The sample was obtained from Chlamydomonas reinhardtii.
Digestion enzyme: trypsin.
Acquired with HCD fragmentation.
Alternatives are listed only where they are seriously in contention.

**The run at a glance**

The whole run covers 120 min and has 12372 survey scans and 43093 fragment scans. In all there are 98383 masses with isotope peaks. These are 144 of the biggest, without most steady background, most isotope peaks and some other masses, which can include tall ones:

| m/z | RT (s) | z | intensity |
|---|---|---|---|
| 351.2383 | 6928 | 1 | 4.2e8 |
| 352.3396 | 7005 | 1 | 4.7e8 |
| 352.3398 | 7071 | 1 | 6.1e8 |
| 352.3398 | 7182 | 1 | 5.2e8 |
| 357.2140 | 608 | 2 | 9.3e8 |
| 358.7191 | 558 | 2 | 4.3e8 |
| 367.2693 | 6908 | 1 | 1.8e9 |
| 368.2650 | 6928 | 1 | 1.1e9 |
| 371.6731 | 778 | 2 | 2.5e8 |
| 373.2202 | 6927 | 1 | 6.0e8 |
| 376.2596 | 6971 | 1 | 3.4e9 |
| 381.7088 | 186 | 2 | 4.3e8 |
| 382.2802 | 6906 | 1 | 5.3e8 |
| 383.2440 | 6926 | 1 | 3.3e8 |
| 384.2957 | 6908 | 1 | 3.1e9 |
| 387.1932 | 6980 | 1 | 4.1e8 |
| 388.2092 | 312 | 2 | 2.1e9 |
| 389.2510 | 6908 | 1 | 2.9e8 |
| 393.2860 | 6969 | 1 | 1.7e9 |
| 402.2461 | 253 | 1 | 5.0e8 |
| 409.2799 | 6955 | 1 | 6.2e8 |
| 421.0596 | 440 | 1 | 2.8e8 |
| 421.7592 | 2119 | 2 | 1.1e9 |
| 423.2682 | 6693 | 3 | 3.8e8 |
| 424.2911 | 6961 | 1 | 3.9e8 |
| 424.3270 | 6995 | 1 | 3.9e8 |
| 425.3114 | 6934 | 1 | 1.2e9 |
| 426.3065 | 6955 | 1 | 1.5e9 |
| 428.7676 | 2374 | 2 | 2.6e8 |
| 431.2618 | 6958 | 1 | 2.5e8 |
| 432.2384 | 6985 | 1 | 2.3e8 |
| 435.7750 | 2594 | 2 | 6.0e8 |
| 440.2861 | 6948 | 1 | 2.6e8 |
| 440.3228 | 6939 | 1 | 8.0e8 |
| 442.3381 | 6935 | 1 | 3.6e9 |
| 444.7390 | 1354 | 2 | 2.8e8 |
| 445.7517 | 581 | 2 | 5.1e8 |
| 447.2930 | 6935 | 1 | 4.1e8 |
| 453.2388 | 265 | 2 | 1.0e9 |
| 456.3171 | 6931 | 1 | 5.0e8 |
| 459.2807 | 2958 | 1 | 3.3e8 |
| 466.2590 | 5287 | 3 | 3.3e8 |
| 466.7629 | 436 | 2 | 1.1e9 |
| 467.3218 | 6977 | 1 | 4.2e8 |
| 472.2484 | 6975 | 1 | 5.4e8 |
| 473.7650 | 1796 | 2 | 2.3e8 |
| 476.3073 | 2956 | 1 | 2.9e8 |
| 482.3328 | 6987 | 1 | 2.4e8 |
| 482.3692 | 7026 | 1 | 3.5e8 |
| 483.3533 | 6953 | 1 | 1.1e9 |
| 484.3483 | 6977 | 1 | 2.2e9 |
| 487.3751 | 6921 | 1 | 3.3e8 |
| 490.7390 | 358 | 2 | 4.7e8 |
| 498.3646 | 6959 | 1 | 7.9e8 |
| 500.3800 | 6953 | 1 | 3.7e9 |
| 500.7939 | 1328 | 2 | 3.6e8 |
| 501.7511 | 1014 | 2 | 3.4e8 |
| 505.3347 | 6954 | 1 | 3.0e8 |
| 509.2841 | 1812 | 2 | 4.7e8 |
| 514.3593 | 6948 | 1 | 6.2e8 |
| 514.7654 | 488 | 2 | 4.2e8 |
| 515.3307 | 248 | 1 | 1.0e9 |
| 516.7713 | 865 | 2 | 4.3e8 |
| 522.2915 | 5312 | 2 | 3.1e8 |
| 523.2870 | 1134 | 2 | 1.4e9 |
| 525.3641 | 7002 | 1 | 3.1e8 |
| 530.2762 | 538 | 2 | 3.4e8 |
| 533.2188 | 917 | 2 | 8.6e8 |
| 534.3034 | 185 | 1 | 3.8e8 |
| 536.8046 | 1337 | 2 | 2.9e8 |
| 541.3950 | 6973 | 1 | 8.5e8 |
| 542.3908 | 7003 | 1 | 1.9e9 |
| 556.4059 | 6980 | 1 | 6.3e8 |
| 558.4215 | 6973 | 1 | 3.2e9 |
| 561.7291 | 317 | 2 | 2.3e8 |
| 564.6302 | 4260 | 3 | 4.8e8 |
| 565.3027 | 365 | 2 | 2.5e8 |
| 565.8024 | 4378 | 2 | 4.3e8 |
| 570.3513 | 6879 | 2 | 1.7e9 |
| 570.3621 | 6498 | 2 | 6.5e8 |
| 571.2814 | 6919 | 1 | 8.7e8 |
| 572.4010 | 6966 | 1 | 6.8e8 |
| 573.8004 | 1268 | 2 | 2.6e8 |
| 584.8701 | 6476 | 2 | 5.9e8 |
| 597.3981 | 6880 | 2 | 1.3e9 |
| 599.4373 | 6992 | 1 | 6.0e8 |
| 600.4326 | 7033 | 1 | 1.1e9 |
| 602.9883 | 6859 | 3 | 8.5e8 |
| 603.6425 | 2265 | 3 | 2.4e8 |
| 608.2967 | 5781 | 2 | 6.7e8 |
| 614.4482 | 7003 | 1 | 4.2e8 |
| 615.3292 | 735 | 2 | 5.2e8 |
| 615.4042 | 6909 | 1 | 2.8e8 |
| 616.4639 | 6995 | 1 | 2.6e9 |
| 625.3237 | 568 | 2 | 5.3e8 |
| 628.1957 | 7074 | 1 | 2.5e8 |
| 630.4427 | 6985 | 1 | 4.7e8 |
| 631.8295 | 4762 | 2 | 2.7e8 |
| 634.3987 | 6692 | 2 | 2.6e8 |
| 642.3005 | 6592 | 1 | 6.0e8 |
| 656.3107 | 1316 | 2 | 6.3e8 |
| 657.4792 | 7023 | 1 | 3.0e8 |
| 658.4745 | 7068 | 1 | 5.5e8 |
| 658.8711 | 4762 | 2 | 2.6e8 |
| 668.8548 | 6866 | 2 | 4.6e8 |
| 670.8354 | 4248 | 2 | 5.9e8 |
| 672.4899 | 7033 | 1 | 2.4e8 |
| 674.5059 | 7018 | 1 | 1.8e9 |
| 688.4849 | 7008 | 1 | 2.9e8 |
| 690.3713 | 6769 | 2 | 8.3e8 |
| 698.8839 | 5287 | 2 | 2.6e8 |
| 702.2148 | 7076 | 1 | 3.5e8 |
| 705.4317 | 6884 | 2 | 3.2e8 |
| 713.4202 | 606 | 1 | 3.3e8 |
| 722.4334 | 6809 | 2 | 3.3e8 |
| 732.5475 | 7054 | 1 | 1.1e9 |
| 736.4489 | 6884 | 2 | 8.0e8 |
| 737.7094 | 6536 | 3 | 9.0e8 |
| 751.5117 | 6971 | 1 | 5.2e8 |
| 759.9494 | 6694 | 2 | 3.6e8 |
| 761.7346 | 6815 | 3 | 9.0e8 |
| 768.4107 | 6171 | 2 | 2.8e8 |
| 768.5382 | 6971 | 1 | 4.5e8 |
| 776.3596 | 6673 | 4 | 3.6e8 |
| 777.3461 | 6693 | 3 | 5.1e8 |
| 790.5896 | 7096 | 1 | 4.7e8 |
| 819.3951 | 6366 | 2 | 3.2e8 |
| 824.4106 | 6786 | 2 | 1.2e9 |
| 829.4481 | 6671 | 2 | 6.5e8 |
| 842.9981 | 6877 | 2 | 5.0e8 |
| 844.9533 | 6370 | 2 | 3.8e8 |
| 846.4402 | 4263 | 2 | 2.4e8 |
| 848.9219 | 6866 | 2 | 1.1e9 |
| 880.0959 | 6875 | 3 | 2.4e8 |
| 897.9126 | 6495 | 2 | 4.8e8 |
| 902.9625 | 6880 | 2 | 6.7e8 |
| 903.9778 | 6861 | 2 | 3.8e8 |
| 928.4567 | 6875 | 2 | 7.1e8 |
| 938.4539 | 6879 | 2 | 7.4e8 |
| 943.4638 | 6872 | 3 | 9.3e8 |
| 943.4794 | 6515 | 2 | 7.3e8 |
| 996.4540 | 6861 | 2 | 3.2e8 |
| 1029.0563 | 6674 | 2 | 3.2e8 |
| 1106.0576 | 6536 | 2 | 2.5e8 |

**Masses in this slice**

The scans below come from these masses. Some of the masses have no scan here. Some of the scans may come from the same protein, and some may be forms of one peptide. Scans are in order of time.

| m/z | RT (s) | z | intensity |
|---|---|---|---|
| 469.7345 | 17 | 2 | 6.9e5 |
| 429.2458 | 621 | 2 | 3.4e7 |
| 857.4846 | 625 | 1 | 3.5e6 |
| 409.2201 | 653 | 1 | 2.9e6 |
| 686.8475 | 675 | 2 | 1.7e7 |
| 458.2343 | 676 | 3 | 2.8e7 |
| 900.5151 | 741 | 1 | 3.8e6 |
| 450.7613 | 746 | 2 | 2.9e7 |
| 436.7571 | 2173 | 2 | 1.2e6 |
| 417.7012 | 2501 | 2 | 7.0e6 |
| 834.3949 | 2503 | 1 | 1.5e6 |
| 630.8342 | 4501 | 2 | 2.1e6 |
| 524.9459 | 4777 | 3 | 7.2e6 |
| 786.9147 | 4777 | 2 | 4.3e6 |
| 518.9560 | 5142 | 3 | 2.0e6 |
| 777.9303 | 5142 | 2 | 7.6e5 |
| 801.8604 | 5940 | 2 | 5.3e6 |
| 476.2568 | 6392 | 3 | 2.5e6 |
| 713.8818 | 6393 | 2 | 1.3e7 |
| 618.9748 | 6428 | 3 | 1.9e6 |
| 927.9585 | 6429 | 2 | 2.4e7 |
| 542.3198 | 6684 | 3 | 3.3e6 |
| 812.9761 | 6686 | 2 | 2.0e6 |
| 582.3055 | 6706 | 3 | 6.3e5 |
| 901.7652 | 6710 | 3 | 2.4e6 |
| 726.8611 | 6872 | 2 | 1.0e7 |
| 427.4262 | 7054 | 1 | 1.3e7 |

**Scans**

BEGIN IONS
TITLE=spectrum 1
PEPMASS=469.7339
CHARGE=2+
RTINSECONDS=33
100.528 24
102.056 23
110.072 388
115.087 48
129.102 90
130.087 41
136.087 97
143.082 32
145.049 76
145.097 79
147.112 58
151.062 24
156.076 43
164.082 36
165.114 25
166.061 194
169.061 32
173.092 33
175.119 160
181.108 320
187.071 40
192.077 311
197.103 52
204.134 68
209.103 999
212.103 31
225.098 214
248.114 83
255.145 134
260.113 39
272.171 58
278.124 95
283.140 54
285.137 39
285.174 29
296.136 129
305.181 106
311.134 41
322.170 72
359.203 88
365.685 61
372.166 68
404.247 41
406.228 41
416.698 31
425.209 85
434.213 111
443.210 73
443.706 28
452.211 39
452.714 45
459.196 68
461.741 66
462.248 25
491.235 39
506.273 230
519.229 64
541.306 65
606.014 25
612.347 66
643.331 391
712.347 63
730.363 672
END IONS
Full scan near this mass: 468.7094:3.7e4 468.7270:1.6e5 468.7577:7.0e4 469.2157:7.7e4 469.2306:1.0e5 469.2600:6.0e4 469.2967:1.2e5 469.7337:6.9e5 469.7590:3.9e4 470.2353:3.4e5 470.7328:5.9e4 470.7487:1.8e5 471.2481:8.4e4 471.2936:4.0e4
Putative peptide: AHSHFSPR
P(correct): 99%
Ion assignments: 175.119 is y1, 272.171 is y2, 359.203 is y3, 506.273 is y4, 643.331 is y5, 322.170 is y5++, 730.363 is y6, 365.685 is y6++, 434.213 is y7++, 209.103 is b2, 296.136 is b3, 255.145 is y2-NH3, 712.347 is y6-H2O, 425.209 is y7-H2O++, 278.124 is b3-H2O, 181.108 is a2, 197.103 is internal-HS-CO, 225.098 is internal-HS, 285.137 is internal-HF, 372.166 is internal-SHF, 459.196 is internal-SHFS, 110.072 is imm(H)

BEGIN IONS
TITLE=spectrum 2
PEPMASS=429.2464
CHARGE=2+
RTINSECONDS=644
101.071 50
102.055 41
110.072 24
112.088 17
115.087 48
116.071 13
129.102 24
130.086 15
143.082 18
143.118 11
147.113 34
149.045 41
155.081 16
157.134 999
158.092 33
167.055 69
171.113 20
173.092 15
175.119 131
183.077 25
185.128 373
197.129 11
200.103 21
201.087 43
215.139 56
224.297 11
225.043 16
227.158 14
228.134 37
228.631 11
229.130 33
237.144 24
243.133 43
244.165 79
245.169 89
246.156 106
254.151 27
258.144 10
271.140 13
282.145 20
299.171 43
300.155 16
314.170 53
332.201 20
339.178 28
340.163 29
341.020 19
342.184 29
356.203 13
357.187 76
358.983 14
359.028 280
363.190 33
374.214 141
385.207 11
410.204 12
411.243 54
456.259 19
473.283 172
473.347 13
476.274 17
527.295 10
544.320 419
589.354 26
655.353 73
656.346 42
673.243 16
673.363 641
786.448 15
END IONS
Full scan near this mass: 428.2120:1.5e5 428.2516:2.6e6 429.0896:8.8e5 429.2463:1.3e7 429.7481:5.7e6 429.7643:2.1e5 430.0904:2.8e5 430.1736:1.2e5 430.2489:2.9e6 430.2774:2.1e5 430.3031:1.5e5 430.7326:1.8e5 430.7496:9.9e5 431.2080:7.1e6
Putative peptide: ALEAVQAR
P(correct): 99%
Ion assignments: 175.119 is y1, 246.156 is y2, 374.214 is y3, 473.283 is y4, 237.144 is y4++, 544.320 is y5, 673.363 is y6, 786.448 is y7, 185.128 is b2, 314.170 is b3, 385.207 is b4, 158.092 is y1-NH3, 229.130 is y2-NH3, 356.203 is y3-H2O, 357.187 is y3-NH3, 456.259 is y4-NH3, 228.631 is y4-NH3++, 527.295 is y5-NH3, 655.353 is y6-H2O, 157.134 is a2, 143.118 is internal-AV-CO, 171.113 is internal-AV, 173.092 is internal-EA-CO, 183.077 is internal-EA-H2O, 200.103 is internal-QA, 201.087 is internal-EA, 215.139 is internal-LE-CO, 228.134 is internal-VQ, 243.133 is internal-LE, 282.145 is internal-EAV-H2O, 299.171 is internal-AVQ, 300.155 is internal-EAV, 101.071 is imm(Q), 102.055 is imm(E), 112.088 is imm(R-NH3)

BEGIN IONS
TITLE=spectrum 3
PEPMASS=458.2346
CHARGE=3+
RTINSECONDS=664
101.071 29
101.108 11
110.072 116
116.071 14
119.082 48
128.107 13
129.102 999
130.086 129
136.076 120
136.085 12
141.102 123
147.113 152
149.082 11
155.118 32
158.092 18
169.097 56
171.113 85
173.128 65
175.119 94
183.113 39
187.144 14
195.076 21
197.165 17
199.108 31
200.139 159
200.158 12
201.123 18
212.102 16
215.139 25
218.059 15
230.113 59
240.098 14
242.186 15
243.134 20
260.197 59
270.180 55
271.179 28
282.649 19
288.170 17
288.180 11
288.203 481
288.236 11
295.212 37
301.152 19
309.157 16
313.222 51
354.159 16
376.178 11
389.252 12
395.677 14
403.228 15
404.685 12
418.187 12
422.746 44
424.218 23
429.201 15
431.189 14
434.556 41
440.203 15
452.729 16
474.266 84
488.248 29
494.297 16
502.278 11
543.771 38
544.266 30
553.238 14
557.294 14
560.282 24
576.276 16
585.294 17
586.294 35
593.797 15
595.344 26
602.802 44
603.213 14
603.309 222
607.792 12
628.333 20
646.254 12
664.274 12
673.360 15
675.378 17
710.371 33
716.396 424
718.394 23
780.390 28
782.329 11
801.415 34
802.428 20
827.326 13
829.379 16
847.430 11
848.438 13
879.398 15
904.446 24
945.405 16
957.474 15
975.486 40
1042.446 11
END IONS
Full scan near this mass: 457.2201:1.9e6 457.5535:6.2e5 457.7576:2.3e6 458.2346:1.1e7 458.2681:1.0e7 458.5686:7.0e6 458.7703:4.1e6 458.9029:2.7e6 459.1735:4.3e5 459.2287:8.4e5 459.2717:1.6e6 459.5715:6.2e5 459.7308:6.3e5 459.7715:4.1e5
Putative peptide: APTQAGHDTAYLK
P(correct): 99%
Ion assignments: 147.113 is y1, 260.197 is y2, 494.297 is y4, 595.344 is y5, 710.371 is y6, 847.430 is y7, 424.218 is y7++, 904.446 is y8, 452.729 is y8++, 975.486 is y9, 488.248 is y9++, 602.802 is y11++, 434.556 is y12+++, 169.097 is b2, 879.398 is b9, 440.203 is b9++, 129.102 is y1-H2O, 130.086 is y1-NH3, 242.186 is y2-H2O, 957.474 is y9-H2O, 593.797 is y11-H2O++, 141.102 is a2, 301.152 is internal-TQA, 101.071 is imm(Q), 101.108 is imm(K), 110.072 is imm(H), 136.076 is imm(Y)

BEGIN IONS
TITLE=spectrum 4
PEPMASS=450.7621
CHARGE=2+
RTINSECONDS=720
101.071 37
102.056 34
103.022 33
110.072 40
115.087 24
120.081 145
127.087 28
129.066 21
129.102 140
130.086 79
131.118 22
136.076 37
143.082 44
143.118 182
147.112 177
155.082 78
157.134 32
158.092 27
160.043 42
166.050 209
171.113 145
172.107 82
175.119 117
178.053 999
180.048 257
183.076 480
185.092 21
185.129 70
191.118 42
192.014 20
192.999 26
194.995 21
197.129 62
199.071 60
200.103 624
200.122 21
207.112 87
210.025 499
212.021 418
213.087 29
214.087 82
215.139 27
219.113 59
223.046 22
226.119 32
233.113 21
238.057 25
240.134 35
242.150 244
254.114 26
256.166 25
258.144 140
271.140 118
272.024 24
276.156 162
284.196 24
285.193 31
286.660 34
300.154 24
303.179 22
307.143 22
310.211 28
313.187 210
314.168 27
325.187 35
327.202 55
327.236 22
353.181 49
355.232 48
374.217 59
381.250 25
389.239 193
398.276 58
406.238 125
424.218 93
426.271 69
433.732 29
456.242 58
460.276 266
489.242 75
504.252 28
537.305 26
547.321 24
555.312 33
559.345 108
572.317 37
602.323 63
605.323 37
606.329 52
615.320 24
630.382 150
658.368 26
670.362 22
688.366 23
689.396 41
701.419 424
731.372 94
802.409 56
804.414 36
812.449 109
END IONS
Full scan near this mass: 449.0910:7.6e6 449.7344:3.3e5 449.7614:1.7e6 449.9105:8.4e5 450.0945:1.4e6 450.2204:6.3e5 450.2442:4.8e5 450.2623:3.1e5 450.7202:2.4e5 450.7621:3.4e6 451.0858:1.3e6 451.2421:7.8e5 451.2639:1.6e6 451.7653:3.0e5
Putative peptide: AQAAVALEK
P(correct): 99%
Ion assignments: 147.112 is y1, 276.156 is y2, 389.239 is y3, 460.276 is y4, 559.345 is y5, 630.382 is y6, 701.419 is y7, 200.103 is b2, 271.140 is b3, 129.102 is y1-H2O, 130.086 is y1-NH3, 258.144 is y2-H2O, 812.449 is y8-NH3, 406.238 is y8-H2O++, 183.076 is b2-NH3, 254.114 is b3-NH3, 424.218 is b5-NH3, 172.107 is a2, 242.150 is internal-AAV, 284.196 is internal-VAL, 313.187 is internal-AAVA, 355.232 is internal-AVAL, 101.071 is imm(Q), 102.056 is imm(E)

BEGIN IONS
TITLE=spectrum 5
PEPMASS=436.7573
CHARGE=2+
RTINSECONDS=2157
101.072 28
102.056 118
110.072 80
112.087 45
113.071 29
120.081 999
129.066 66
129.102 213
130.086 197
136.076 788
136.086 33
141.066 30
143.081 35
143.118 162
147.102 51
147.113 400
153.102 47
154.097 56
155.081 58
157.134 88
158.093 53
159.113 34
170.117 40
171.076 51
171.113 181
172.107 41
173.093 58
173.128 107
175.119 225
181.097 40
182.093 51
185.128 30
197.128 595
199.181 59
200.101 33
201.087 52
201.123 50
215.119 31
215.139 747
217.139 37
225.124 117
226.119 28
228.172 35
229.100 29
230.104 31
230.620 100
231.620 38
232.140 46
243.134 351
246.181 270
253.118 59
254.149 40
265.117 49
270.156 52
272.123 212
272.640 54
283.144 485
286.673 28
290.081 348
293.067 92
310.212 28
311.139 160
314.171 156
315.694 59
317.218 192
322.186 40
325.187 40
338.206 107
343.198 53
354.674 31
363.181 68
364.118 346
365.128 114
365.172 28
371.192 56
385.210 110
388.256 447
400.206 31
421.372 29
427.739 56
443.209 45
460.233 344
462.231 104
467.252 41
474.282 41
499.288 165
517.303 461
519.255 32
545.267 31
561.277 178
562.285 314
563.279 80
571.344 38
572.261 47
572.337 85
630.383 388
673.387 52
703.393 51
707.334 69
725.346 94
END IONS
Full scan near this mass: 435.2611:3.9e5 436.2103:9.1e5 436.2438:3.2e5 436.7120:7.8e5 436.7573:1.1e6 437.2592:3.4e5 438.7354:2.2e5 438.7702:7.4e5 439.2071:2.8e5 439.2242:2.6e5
Putative peptide: ELLEAAVK
P(correct): 99%
Ion assignments: 147.113 is y1, 246.181 is y2, 317.218 is y3, 388.256 is y4, 517.303 is y5, 630.383 is y6, 315.694 is y6++, 243.134 is b2, 129.102 is y1-H2O, 130.086 is y1-NH3, 228.172 is y2-H2O, 499.288 is y5-H2O, 225.124 is b2-H2O, 338.206 is b3-H2O, 467.252 is b4-H2O, 102.056 is a1, 215.139 is a2, 272.123 is internal-EAA, 314.171 is internal-LEA, 371.192 is internal-EAAV, 385.210 is internal-LEAA

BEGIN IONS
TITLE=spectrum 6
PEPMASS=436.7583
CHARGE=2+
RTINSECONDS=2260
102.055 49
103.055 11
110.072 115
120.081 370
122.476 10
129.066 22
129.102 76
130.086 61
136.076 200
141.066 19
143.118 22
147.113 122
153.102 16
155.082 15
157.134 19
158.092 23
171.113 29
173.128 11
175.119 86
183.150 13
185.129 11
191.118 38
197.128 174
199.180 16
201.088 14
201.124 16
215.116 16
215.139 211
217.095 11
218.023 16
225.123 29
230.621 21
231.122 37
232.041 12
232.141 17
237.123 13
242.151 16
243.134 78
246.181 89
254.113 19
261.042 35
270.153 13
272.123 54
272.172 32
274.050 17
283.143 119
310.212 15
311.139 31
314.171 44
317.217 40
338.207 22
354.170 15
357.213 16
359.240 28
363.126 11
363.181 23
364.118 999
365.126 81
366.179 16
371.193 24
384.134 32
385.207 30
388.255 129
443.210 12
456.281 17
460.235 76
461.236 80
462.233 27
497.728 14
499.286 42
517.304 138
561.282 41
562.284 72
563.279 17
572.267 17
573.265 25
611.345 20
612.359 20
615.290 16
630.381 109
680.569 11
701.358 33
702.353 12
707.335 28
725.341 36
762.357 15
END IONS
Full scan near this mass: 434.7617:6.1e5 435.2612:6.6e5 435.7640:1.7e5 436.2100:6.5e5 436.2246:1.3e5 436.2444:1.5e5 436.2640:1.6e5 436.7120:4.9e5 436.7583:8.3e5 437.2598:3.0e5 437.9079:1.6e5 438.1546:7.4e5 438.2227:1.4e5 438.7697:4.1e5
The same precursor as scan 5, but 2 min later. Shared peaks include scan 5's b2, y1, y2, y3, y4 and y6.
Putative peptide: ELLEAAVK
P(correct): 99%
Ion assignments: 147.113 is y1, 246.181 is y2, 317.217 is y3, 388.255 is y4, 630.381 is y6, 243.134 is b2, 129.102 is y1-H2O, 130.086 is y1-NH3, 499.286 is y5-H2O, 225.123 is b2-H2O, 338.207 is b3-H2O, 102.055 is a1, 215.139 is a2, 242.151 is internal-AAV, 254.113 is internal-EAA-H2O, 272.123 is internal-EAA, 314.171 is internal-LEA, 371.193 is internal-EAAV, 385.207 is internal-LEAA

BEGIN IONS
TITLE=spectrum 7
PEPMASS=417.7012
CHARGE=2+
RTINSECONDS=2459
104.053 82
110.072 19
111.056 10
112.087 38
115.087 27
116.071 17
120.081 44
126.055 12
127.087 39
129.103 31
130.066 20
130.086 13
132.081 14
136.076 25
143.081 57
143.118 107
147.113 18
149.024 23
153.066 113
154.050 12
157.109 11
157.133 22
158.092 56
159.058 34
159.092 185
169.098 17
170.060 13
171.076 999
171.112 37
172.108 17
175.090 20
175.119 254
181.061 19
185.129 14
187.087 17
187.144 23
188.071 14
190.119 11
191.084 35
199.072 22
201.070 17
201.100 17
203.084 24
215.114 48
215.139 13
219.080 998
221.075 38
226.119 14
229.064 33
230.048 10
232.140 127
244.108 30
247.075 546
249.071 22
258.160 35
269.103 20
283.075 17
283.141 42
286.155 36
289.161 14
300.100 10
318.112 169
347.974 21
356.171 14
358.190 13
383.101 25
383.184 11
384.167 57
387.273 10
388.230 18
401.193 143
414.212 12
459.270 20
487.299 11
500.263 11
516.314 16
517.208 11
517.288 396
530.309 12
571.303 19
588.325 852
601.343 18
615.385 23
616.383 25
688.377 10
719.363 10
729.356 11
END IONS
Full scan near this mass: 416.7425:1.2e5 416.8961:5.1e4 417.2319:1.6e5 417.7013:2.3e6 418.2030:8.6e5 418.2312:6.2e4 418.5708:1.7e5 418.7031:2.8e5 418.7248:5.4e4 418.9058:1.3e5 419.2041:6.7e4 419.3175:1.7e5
Putative peptide: DMAVWGR
P(correct): 99%
Ion assignments: 175.119 is y1, 232.140 is y2, 517.288 is y4, 588.325 is y5, 719.363 is y6, 247.075 is b2, 318.112 is b3, 157.109 is y1-H2O, 158.092 is y1-NH3, 215.114 is y2-NH3, 401.193 is y3-NH3, 500.263 is y4-NH3, 571.303 is y5-NH3, 286.155 is y5-NH3++, 229.064 is b2-H2O, 300.100 is b3-H2O, 219.080 is a2, 143.118 is internal-AV-CO, 171.112 is internal-AV, 175.090 is internal-MA-CO, 203.084 is internal-MA, 244.108 is internal-WG, 414.212 is internal-AVWG, 104.053 is imm(M), 112.087 is imm(R-NH3), 159.092 is imm(W)

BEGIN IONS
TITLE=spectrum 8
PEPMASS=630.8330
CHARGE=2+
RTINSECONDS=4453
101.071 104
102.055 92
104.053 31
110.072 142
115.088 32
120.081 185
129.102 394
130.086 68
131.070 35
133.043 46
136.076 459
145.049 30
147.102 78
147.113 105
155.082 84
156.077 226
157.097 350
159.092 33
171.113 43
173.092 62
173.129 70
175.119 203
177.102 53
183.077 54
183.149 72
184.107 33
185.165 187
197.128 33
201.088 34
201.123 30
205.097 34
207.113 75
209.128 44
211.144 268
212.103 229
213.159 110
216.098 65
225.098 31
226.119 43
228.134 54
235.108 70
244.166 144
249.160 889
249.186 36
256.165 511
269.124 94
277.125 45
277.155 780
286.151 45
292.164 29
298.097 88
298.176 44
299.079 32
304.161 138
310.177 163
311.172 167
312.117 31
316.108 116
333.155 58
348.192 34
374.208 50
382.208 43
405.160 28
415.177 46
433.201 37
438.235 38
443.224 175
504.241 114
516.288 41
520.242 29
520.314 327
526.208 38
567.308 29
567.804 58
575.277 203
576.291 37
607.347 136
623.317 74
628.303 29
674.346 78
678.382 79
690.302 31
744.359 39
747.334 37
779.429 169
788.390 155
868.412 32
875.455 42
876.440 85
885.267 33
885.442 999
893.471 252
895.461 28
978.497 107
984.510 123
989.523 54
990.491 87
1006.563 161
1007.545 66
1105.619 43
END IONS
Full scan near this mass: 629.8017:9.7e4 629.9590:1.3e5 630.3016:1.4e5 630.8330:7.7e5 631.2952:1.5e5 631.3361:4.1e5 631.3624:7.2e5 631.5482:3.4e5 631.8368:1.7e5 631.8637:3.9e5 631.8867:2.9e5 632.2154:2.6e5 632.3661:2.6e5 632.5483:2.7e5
Putative peptide: LYVPNVAAEER
P(correct): 99%
Ion assignments: 175.119 is y1, 304.161 is y2, 433.201 is y3, 504.241 is y4, 575.277 is y5, 674.346 is y6, 788.390 is y7, 885.442 is y8, 443.224 is y8++, 984.510 is y9, 277.155 is b2, 286.151 is y2-H2O, 868.412 is y8-NH3, 249.160 is a2, 311.172 is internal-VPN, 382.208 is internal-PNVA, 102.055 is imm(E), 136.076 is imm(Y)

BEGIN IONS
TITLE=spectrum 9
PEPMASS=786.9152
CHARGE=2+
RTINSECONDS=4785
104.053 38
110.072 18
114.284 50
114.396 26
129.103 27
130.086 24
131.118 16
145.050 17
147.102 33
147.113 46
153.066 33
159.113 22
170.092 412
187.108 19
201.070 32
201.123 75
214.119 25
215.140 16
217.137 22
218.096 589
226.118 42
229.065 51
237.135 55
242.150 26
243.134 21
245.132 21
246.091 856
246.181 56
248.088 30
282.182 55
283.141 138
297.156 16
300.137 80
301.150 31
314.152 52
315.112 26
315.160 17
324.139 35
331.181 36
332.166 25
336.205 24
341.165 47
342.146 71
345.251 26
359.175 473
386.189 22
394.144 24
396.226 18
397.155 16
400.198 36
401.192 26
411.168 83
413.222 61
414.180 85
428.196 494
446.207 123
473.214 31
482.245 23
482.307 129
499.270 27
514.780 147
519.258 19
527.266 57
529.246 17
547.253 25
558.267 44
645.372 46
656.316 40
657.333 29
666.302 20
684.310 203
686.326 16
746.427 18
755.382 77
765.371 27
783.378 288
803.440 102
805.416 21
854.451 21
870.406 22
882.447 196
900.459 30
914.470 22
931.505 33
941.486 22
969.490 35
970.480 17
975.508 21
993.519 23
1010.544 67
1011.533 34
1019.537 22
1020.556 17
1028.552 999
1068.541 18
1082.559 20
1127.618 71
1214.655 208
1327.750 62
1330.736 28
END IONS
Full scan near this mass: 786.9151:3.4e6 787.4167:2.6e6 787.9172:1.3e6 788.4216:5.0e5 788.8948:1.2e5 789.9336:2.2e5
Putative peptide: NMLSVPQGTYHVVK
P(correct): 99%
Ion assignments: 147.113 is y1, 246.181 is y2, 345.251 is y3, 482.307 is y4, 645.372 is y5, 746.427 is y6, 803.440 is y7, 931.505 is y8, 1028.552 is y9, 514.780 is y9++, 1127.618 is y10, 1214.655 is y11, 1327.750 is y12, 246.091 is b2, 359.175 is b3, 446.207 is b4, 129.103 is y1-H2O, 130.086 is y1-NH3, 914.470 is y8-NH3, 1010.544 is y9-H2O, 1011.533 is y9-NH3, 229.065 is b2-NH3, 341.165 is b3-H2O, 342.146 is b3-NH3, 428.196 is b4-H2O, 527.266 is b5-H2O, 218.096 is a2, 331.181 is a3, 159.113 is internal-SV-CO, 187.108 is internal-SV, 201.123 is internal-LS, 217.137 is internal-ML-CO, 226.118 is internal-PQ, 237.135 is internal-HV, 245.132 is internal-ML, 283.141 is internal-PQG, 314.152 is internal-MLS-H2O, 332.166 is internal-MLS, 336.205 is internal-HVV, 400.198 is internal-YHV, 499.270 is internal-YHVV, 547.253 is internal-PQGTY, 684.310 is internal-PQGTYH, 104.053 is imm(M), 110.072 is imm(H)

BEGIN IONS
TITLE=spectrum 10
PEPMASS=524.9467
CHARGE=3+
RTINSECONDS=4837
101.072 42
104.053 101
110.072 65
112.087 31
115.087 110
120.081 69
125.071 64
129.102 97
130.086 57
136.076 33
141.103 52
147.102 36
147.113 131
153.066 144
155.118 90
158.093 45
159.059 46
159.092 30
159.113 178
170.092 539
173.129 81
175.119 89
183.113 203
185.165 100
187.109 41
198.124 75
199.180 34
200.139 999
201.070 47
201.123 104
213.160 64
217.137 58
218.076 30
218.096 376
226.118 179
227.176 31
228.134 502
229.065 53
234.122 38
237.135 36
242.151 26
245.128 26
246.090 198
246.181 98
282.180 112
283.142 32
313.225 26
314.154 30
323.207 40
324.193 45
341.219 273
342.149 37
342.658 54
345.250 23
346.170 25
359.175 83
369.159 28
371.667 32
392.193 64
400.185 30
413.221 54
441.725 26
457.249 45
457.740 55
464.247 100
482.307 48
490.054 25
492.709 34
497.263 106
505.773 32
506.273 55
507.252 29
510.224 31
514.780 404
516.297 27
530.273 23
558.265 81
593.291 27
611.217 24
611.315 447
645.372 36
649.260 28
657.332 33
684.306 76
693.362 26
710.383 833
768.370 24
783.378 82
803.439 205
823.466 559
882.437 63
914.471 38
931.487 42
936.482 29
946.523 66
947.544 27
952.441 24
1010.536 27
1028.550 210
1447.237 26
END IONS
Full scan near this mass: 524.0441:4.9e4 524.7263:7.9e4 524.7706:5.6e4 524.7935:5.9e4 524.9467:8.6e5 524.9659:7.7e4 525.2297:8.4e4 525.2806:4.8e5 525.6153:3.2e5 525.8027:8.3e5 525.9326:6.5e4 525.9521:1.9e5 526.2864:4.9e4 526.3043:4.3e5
Same neutral mass as scan 9, in a different charge state. Shared peaks include scan 9's y1, y2, y3, y4, y5, y7, y9 and y9++.
Putative peptide: NMLSVPQGTYHVVK
P(correct): 99%
Ion assignments: 147.113 is y1, 246.181 is y2, 345.250 is y3, 173.129 is y3++, 482.307 is y4, 645.372 is y5, 803.439 is y7, 1028.550 is y9, 514.780 is y9++, 246.090 is b2, 359.175 is b3, 129.102 is y1-H2O, 130.086 is y1-NH3, 914.471 is y8-NH3, 457.249 is y8-H2O++, 457.740 is y8-NH3++, 1010.536 is y9-H2O, 505.773 is y9-H2O++, 229.065 is b2-NH3, 342.149 is b3-NH3, 218.096 is a2, 283.142 is internal-PQG, 684.306 is internal-PQGTYH, 101.072 is imm(Q), 104.053 is imm(M), 110.072 is imm(H), 136.076 is imm(Y)

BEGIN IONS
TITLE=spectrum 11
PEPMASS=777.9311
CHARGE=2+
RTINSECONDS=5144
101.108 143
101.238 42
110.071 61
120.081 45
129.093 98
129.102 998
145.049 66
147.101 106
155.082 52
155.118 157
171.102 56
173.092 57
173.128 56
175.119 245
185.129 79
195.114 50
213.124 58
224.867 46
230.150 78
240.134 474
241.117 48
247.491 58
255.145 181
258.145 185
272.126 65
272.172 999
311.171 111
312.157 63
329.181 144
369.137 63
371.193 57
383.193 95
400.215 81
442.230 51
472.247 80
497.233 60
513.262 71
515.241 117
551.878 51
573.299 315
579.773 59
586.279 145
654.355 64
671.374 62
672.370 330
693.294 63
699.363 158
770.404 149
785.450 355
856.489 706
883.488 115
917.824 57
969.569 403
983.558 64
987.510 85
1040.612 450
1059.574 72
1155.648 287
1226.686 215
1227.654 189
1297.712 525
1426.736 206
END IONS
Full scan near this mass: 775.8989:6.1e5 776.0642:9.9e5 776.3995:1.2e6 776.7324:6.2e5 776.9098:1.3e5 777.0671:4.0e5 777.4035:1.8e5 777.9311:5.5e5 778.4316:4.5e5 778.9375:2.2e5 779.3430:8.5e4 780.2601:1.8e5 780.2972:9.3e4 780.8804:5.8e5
Putative peptide: KEAADALALVTAEPR
P(correct): 99%
Ion assignments: 175.119 is y1, 272.172 is y2, 472.247 is y4, 573.299 is y5, 672.370 is y6, 785.450 is y7, 856.489 is y8, 969.569 is y9, 1040.612 is y10, 1155.648 is y11, 1226.686 is y12, 1297.712 is y13, 1426.736 is y14, 258.145 is b2, 329.181 is b3, 400.215 is b4, 515.241 is b5, 586.279 is b6, 699.363 is b7, 770.404 is b8, 883.488 is b9, 255.145 is y2-NH3, 654.355 is y6-H2O, 240.134 is b2-H2O, 241.117 is b2-NH3, 311.171 is b3-H2O, 312.157 is b3-NH3, 383.193 is b4-NH3, 497.233 is b5-H2O, 101.108 is a1, 230.150 is a2, 671.374 is a7, 155.082 is internal-TA-H2O, 173.092 is internal-TA, 185.129 is internal-AL, 272.126 is internal-EAA, 371.193 is internal-ADAL

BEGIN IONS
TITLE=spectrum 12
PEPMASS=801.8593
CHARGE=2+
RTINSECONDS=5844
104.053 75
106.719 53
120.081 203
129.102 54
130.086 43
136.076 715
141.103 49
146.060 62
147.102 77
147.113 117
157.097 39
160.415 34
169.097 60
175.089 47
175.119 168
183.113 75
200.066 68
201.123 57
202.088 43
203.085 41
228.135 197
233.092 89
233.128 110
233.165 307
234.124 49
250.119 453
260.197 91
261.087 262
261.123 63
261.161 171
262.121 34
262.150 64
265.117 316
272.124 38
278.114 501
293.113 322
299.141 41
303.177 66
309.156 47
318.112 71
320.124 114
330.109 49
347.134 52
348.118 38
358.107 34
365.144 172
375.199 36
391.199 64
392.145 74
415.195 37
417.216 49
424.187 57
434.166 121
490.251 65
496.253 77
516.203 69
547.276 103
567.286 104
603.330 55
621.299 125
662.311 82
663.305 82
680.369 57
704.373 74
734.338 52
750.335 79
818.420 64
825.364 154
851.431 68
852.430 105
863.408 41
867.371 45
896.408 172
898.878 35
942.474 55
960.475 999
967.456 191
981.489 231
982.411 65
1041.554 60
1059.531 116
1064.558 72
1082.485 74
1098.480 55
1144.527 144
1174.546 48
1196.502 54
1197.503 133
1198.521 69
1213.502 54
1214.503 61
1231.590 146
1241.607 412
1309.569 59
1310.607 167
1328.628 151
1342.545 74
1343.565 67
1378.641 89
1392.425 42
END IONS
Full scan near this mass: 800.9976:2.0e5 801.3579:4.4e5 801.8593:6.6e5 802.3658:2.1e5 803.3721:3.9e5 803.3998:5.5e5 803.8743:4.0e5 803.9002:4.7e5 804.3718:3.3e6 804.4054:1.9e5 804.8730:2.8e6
Putative peptide: LFEDMAAYDATAER
P(correct): 99%
Ion assignments: 175.119 is y1, 375.199 is y3, 547.276 is y5, 662.311 is y6, 825.364 is y7, 896.408 is y8, 967.456 is y9, 1098.480 is y10, 1213.502 is y11, 1342.545 is y12, 261.161 is b2, 1196.502 is y11-NH3, 233.165 is a2, 318.112 is internal-DMA, 392.145 is internal-FED, 104.053 is imm(M), 120.081 is imm(F), 136.076 is imm(Y), 1214.503 is y11 iso1

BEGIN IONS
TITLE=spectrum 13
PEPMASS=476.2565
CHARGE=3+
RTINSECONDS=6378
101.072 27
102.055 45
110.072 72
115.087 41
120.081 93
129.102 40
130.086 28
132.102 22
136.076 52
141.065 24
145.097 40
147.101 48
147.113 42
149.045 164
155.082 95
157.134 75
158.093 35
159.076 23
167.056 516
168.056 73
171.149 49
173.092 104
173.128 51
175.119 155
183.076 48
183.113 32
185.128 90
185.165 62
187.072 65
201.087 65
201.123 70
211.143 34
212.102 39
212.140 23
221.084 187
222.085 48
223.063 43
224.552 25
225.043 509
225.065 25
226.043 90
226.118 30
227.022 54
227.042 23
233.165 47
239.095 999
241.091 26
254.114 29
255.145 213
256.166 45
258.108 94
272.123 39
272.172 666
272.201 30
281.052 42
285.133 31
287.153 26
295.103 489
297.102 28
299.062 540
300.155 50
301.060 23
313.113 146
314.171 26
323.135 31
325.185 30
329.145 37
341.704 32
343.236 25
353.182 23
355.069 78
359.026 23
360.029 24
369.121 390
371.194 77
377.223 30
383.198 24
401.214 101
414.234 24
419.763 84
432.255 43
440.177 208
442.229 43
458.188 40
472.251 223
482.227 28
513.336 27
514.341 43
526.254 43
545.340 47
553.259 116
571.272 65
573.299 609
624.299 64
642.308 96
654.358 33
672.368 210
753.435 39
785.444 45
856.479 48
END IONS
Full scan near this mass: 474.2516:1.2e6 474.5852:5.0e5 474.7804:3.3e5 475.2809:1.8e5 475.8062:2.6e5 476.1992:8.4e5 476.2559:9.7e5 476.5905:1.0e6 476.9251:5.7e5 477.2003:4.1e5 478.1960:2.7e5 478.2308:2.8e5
Compared with scan 11, the neutral mass is about 128.10 Da lighter. Recurring here: scan 11's y1, y2, y4, y5, y6 and y7. Shifted by that mass: scan 11's b3 to 201.087 (b2 here), b4 to 272.123 (b3 here), b6 to 458.188 (b5 here), b7 to 571.272 (b6 here), b8 to 642.308 (b7 here).
Putative peptide: EAADALALVTAEPR
P(correct): 99%
Ion assignments: 175.119 is y1, 272.172 is y2, 401.214 is y3, 472.251 is y4, 573.299 is y5, 287.153 is y5++, 672.368 is y6, 785.444 is y7, 201.087 is b2, 272.123 is b3, 458.188 is b5, 571.272 is b6, 642.308 is b7, 158.093 is y1-NH3, 255.145 is y2-NH3, 654.358 is y6-H2O, 183.076 is b2-H2O, 254.114 is b3-H2O, 440.177 is b5-H2O, 553.259 is b6-H2O, 624.299 is b7-H2O, 102.055 is a1, 173.092 is a2, 256.166 is internal-ALA, 258.108 is internal-AAD, 300.155 is internal-DAL, 329.145 is internal-AADA, 371.194 is internal-ADAL

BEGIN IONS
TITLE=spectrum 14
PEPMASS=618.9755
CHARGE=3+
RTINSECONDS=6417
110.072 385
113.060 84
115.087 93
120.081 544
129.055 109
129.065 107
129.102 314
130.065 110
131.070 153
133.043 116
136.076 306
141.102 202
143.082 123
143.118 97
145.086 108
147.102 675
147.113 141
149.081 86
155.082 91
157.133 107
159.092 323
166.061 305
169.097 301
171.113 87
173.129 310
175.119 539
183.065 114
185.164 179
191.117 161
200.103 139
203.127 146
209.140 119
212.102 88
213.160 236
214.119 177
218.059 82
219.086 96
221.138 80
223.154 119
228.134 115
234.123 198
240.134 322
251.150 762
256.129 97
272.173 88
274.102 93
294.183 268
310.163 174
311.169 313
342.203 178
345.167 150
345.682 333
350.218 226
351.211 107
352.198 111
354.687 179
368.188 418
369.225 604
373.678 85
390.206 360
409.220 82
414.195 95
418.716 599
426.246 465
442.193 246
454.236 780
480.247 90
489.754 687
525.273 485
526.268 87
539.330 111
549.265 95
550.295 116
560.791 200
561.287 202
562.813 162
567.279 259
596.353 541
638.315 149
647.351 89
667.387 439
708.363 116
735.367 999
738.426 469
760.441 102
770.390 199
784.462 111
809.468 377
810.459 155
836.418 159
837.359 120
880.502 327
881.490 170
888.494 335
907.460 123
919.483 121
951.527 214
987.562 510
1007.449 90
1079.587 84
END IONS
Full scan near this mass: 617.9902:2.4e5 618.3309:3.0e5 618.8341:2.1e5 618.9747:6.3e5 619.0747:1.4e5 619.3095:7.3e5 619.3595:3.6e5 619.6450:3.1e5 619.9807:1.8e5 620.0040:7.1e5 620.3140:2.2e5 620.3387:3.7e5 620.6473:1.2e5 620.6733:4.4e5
Putative peptide: IGSYQAC(+57.02)GVALPASGEFK
P(correct): 99%
Ion assignments: 147.113 is y1, 294.183 is y2, 480.247 is y4, 567.279 is y5, 638.315 is y6, 735.367 is y7, 368.188 is y7++, 919.483 is y9, 171.113 is b2, 549.265 is b5, 837.359 is b8, 129.102 is y1-H2O, 240.134 is b3-H2O, 143.118 is a2, 120.081 is imm(F), 133.043 is imm(C(cam)), 136.076 is imm(Y)

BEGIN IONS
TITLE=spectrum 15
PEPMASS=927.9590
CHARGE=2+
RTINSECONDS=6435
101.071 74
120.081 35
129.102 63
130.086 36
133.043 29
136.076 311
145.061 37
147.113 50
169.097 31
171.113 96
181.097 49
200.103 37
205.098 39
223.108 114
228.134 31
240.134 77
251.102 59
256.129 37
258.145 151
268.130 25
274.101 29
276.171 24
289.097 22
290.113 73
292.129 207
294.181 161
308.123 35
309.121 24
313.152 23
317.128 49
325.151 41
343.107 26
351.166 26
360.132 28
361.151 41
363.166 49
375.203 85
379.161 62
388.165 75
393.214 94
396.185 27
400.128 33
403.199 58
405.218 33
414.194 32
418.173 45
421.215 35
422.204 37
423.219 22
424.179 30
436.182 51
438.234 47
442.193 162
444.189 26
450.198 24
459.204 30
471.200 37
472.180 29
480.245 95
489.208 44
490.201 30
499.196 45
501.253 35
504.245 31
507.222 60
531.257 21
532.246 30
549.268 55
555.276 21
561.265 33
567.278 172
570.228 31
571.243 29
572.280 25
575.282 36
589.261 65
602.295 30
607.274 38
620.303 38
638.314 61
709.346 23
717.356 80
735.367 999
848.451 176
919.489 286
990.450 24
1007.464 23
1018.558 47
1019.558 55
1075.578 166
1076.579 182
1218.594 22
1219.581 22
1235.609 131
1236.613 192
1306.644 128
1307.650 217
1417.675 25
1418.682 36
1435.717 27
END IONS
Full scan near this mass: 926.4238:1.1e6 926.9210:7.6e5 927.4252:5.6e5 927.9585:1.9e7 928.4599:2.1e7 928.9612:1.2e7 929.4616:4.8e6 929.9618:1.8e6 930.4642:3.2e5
The same neutral mass as scan 14, at another charge and at about the same time. Shared peaks include scan 14's b5, y1, y2, y4, y5, y6, y7 and y9.
Putative peptide: IGSYQAC(+57.02)GVALPASGEFK
P(correct): 99%
Ion assignments: 147.113 is y1, 294.181 is y2, 480.245 is y4, 567.278 is y5, 638.314 is y6, 735.367 is y7, 848.451 is y8, 919.489 is y9, 1018.558 is y10, 1075.578 is y11, 1235.609 is y12, 1306.644 is y13, 171.113 is b2, 258.145 is b3, 549.268 is b5, 620.303 is b6, 1007.464 is b10, 129.102 is y1-H2O, 130.086 is y1-NH3, 276.171 is y2-H2O, 405.218 is y3-H2O, 717.356 is y7-H2O, 1417.675 is y14-NH3, 709.346 is y14-NH3++, 240.134 is b3-H2O, 403.199 is b4-H2O, 531.257 is b5-H2O, 532.246 is b5-NH3, 602.295 is b6-H2O, 145.061 is internal-GS, 169.097 is internal-PA, 200.103 is internal-QA, 223.108 is internal-SY-CO, 228.134 is internal-GVA, 251.102 is internal-SY, 256.129 is internal-PAS, 274.101 is internal-SGE, 289.097 is internal-AC(+57.02)G, 290.113 is internal-GSY-H2O, 292.129 is internal-YQ, 308.123 is internal-GSY, 313.152 is internal-PASG, 317.128 is internal-C(+57.02)GV, 360.132 is internal-QAC(+57.02), 361.151 is internal-SYQ-H2O, 363.166 is internal-YQA, 379.161 is internal-SYQ, 388.165 is internal-AC(+57.02)GV, 436.182 is internal-GSYQ, 442.193 is internal-PASGE, 450.198 is internal-SYQA, 589.261 is internal-PASGEF, 101.071 is imm(Q), 120.081 is imm(F), 133.043 is imm(C(cam)), 136.076 is imm(Y), 1019.558 is y10 iso1, 1076.579 is y11 iso1, 1236.613 is y12 iso1, 1418.682 is y14-NH3 iso1

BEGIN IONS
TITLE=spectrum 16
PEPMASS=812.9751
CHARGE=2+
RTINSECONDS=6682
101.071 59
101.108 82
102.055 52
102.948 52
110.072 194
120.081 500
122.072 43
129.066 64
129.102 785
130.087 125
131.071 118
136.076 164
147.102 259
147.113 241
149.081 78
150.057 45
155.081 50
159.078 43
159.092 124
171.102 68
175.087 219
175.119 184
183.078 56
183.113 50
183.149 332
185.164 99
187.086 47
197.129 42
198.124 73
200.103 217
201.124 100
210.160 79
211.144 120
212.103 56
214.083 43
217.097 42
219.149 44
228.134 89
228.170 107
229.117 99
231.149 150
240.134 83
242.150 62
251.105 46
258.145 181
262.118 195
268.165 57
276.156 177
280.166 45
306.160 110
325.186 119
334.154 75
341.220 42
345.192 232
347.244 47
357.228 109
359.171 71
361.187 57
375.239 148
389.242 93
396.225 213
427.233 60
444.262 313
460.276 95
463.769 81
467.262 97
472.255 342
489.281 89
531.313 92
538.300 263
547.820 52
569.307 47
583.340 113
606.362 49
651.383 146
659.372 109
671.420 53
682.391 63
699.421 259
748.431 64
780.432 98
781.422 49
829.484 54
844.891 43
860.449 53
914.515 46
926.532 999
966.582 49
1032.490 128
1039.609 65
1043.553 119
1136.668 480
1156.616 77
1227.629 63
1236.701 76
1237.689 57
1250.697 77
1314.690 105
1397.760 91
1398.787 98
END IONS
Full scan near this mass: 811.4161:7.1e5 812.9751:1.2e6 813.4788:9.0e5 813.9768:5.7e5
Putative peptide: KVFNPIPGLQAAIEK
P(correct): 99%
Ion assignments: 147.113 is y1, 276.156 is y2, 389.242 is y3, 460.276 is y4, 531.313 is y5, 659.372 is y6, 829.484 is y8, 926.532 is y9, 463.769 is y9++, 1039.609 is y10, 1136.668 is y11, 1250.697 is y12, 228.170 is b2, 375.239 is b3, 489.281 is b4, 699.421 is b6, 966.582 is b9, 547.820 is b10++, 583.340 is b11++, 1236.701 is b12, 129.102 is y1-H2O, 130.087 is y1-NH3, 258.145 is y2-H2O, 210.160 is b2-H2O, 211.144 is b2-NH3, 357.228 is b3-H2O, 472.255 is b4-NH3, 569.307 is b5-NH3, 682.391 is b6-NH3, 101.108 is a1, 347.244 is a3, 671.420 is a6, 155.081 is internal-PG, 200.103 is internal-QA, 212.103 is internal-NP, 242.150 is internal-LQ, 262.118 is internal-FN, 268.165 is internal-IPG, 325.186 is internal-NPI, 359.171 is internal-FNP, 361.187 is internal-VFN, 396.225 is internal-PGLQ, 467.262 is internal-PGLQA, 538.300 is internal-PGLQAA, 606.362 is internal-PIPGLQ, 101.071 is imm(Q), 102.055 is imm(E), 120.081 is imm(F)

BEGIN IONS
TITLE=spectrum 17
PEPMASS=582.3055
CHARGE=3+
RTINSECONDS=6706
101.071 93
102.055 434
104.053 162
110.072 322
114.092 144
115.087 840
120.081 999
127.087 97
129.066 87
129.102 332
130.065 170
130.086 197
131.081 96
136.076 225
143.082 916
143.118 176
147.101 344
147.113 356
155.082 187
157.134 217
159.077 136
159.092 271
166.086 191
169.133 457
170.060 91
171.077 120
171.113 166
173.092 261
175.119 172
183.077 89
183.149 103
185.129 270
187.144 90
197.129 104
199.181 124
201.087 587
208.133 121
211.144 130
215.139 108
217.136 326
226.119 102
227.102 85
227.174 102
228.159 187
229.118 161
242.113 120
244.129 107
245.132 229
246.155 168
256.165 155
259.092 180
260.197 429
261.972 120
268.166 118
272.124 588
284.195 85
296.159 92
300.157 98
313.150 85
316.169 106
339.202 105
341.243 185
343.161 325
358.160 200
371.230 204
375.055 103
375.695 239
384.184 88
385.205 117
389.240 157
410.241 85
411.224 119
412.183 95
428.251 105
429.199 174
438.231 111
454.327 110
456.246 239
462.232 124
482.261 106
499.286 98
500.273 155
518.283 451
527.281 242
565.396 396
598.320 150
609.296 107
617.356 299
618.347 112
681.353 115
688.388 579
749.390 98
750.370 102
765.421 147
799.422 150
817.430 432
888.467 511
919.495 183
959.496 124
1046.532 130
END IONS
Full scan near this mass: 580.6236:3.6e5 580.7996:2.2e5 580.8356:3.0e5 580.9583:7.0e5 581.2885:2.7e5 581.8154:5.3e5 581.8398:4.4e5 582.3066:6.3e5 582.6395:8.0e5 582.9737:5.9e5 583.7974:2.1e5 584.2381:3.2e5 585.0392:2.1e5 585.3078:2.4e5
Putative peptide: AAEALAATSAAEAVEELK
P(correct): 99%
Ion assignments: 147.113 is y1, 260.197 is y2, 389.240 is y3, 518.283 is y4, 617.356 is y5, 688.388 is y6, 817.430 is y7, 888.467 is y8, 959.496 is y9, 1046.532 is y10, 143.082 is b2, 272.124 is b3, 343.161 is b4, 456.246 is b5, 527.281 is b6, 598.320 is b7, 129.102 is y1-H2O, 130.086 is y1-NH3, 371.230 is y3-H2O, 500.273 is y4-H2O, 799.422 is y7-H2O, 438.231 is b5-H2O, 681.353 is b8-H2O, 115.087 is a2, 244.129 is a3, 428.251 is a5, 499.286 is a6, 256.165 is internal-ALA, 300.157 is internal-EAV, 358.160 is internal-VEE, 429.199 is internal-EAVE, 102.055 is imm(E)

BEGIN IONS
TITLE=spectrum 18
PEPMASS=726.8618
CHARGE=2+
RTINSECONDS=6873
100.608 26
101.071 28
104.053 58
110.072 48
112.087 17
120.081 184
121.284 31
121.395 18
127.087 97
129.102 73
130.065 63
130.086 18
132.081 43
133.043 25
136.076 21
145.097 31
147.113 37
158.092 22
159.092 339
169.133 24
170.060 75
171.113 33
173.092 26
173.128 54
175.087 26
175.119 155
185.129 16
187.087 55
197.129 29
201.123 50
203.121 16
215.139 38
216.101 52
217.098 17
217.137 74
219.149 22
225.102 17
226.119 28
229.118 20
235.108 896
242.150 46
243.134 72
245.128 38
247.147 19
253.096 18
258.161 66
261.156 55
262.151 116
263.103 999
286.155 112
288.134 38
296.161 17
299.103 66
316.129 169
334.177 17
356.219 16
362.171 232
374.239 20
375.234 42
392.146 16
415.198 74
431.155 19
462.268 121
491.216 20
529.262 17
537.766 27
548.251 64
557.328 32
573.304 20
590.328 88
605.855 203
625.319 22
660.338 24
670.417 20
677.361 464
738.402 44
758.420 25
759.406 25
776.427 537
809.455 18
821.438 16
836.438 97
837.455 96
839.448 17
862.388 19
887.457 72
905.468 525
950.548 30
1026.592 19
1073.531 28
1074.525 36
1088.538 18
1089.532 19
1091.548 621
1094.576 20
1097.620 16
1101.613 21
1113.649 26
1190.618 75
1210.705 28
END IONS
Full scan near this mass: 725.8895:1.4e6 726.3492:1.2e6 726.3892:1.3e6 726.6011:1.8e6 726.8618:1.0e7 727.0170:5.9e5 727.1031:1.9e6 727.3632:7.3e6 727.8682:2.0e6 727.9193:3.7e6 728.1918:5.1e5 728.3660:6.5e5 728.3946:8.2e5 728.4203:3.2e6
Putative peptide: DFVWEVSQSLSR
P(correct): 99%
Ion assignments: 175.119 is y1, 262.151 is y2, 375.234 is y3, 462.268 is y4, 590.328 is y5, 677.361 is y6, 776.427 is y7, 905.468 is y8, 1091.548 is y9, 1190.618 is y10, 263.103 is b2, 362.171 is b3, 548.251 is b4, 158.092 is y1-NH3, 573.304 is y5-NH3, 660.338 is y6-NH3, 758.420 is y7-H2O, 759.406 is y7-NH3, 887.457 is y8-H2O, 1073.531 is y9-H2O, 1074.525 is y9-NH3, 537.766 is y9-NH3++, 235.108 is a2, 334.177 is a3, 173.128 is internal-SL-CO, 201.123 is internal-SL, 219.149 is internal-FV-CO, 229.118 is internal-EV, 247.147 is internal-FV, 258.161 is internal-VW-CO, 286.155 is internal-VW, 288.134 is internal-WE-CO, 316.129 is internal-WE, 415.198 is internal-VWE, 101.071 is imm(Q), 112.087 is imm(R-NH3), 120.081 is imm(F), 159.092 is imm(W)

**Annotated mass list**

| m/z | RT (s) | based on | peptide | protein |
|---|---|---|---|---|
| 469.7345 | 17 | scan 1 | AHSHFSPR | RSP2 |
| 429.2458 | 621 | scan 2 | ALEAVQAR | RSP2 |
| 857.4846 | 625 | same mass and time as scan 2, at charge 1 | ALEAVQAR | RSP2 |
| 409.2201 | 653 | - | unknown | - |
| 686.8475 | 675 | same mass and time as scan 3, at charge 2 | APTQAGHDTAYLK | RSP2 |
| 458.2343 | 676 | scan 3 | APTQAGHDTAYLK | RSP2 |
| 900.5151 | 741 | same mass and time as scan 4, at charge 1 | AQAAVALEK | RSP2 |
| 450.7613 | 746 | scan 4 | AQAAVALEK | RSP2 |
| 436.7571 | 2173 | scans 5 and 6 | ELLEAAVK | RSP2 |
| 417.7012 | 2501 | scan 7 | DMAVWGR | RSP2 |
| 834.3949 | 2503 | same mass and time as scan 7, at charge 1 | DMAVWGR | RSP2 |
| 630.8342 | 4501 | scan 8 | LYVPNVAAEER | RSP2 |
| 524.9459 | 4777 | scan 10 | NMLSVPQGTYHVVK | RSP2 |
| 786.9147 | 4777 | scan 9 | NMLSVPQGTYHVVK | RSP2 |
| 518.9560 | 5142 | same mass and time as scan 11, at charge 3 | KEAADALALVTAEPR | RSP2 |
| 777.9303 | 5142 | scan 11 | KEAADALALVTAEPR | RSP2 |
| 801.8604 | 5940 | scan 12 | LFEDMAAYDATAER | RSP2 |
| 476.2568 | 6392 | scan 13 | EAADALALVTAEPR | RSP2 |
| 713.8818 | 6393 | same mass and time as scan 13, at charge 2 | EAADALALVTAEPR | RSP2 |
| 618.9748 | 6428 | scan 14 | IGSYQAC(+57.02)GVALPASGEFK | RSP2 |
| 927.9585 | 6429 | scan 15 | IGSYQAC(+57.02)GVALPASGEFK | RSP2 |
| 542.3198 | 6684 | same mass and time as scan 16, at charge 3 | KVFNPIPGLQAAIEK | RSP2 |
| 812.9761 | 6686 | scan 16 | KVFNPIPGLQAAIEK | RSP2 |
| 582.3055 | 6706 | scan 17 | AAEALAATSAAEAVEELK | RSP2 |
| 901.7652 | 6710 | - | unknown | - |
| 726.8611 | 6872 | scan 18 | DFVWEVSQSLSR | RSP2 |
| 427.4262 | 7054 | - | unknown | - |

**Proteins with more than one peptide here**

- Scans 1, 2, 3, 4, 5, 6, 7, 8, 9, 10, 11, 12, 13, 14, 15, 16, 17 and 18: 15 peptides of Flagellar radial spoke protein 2 (RSP2, Q6UBQ3). These scans cover residues 2-14, 90-112, 250-260, 270-287, 310-347, 425-439, 454-462, 485-498 and 517-545 of its 738 residues.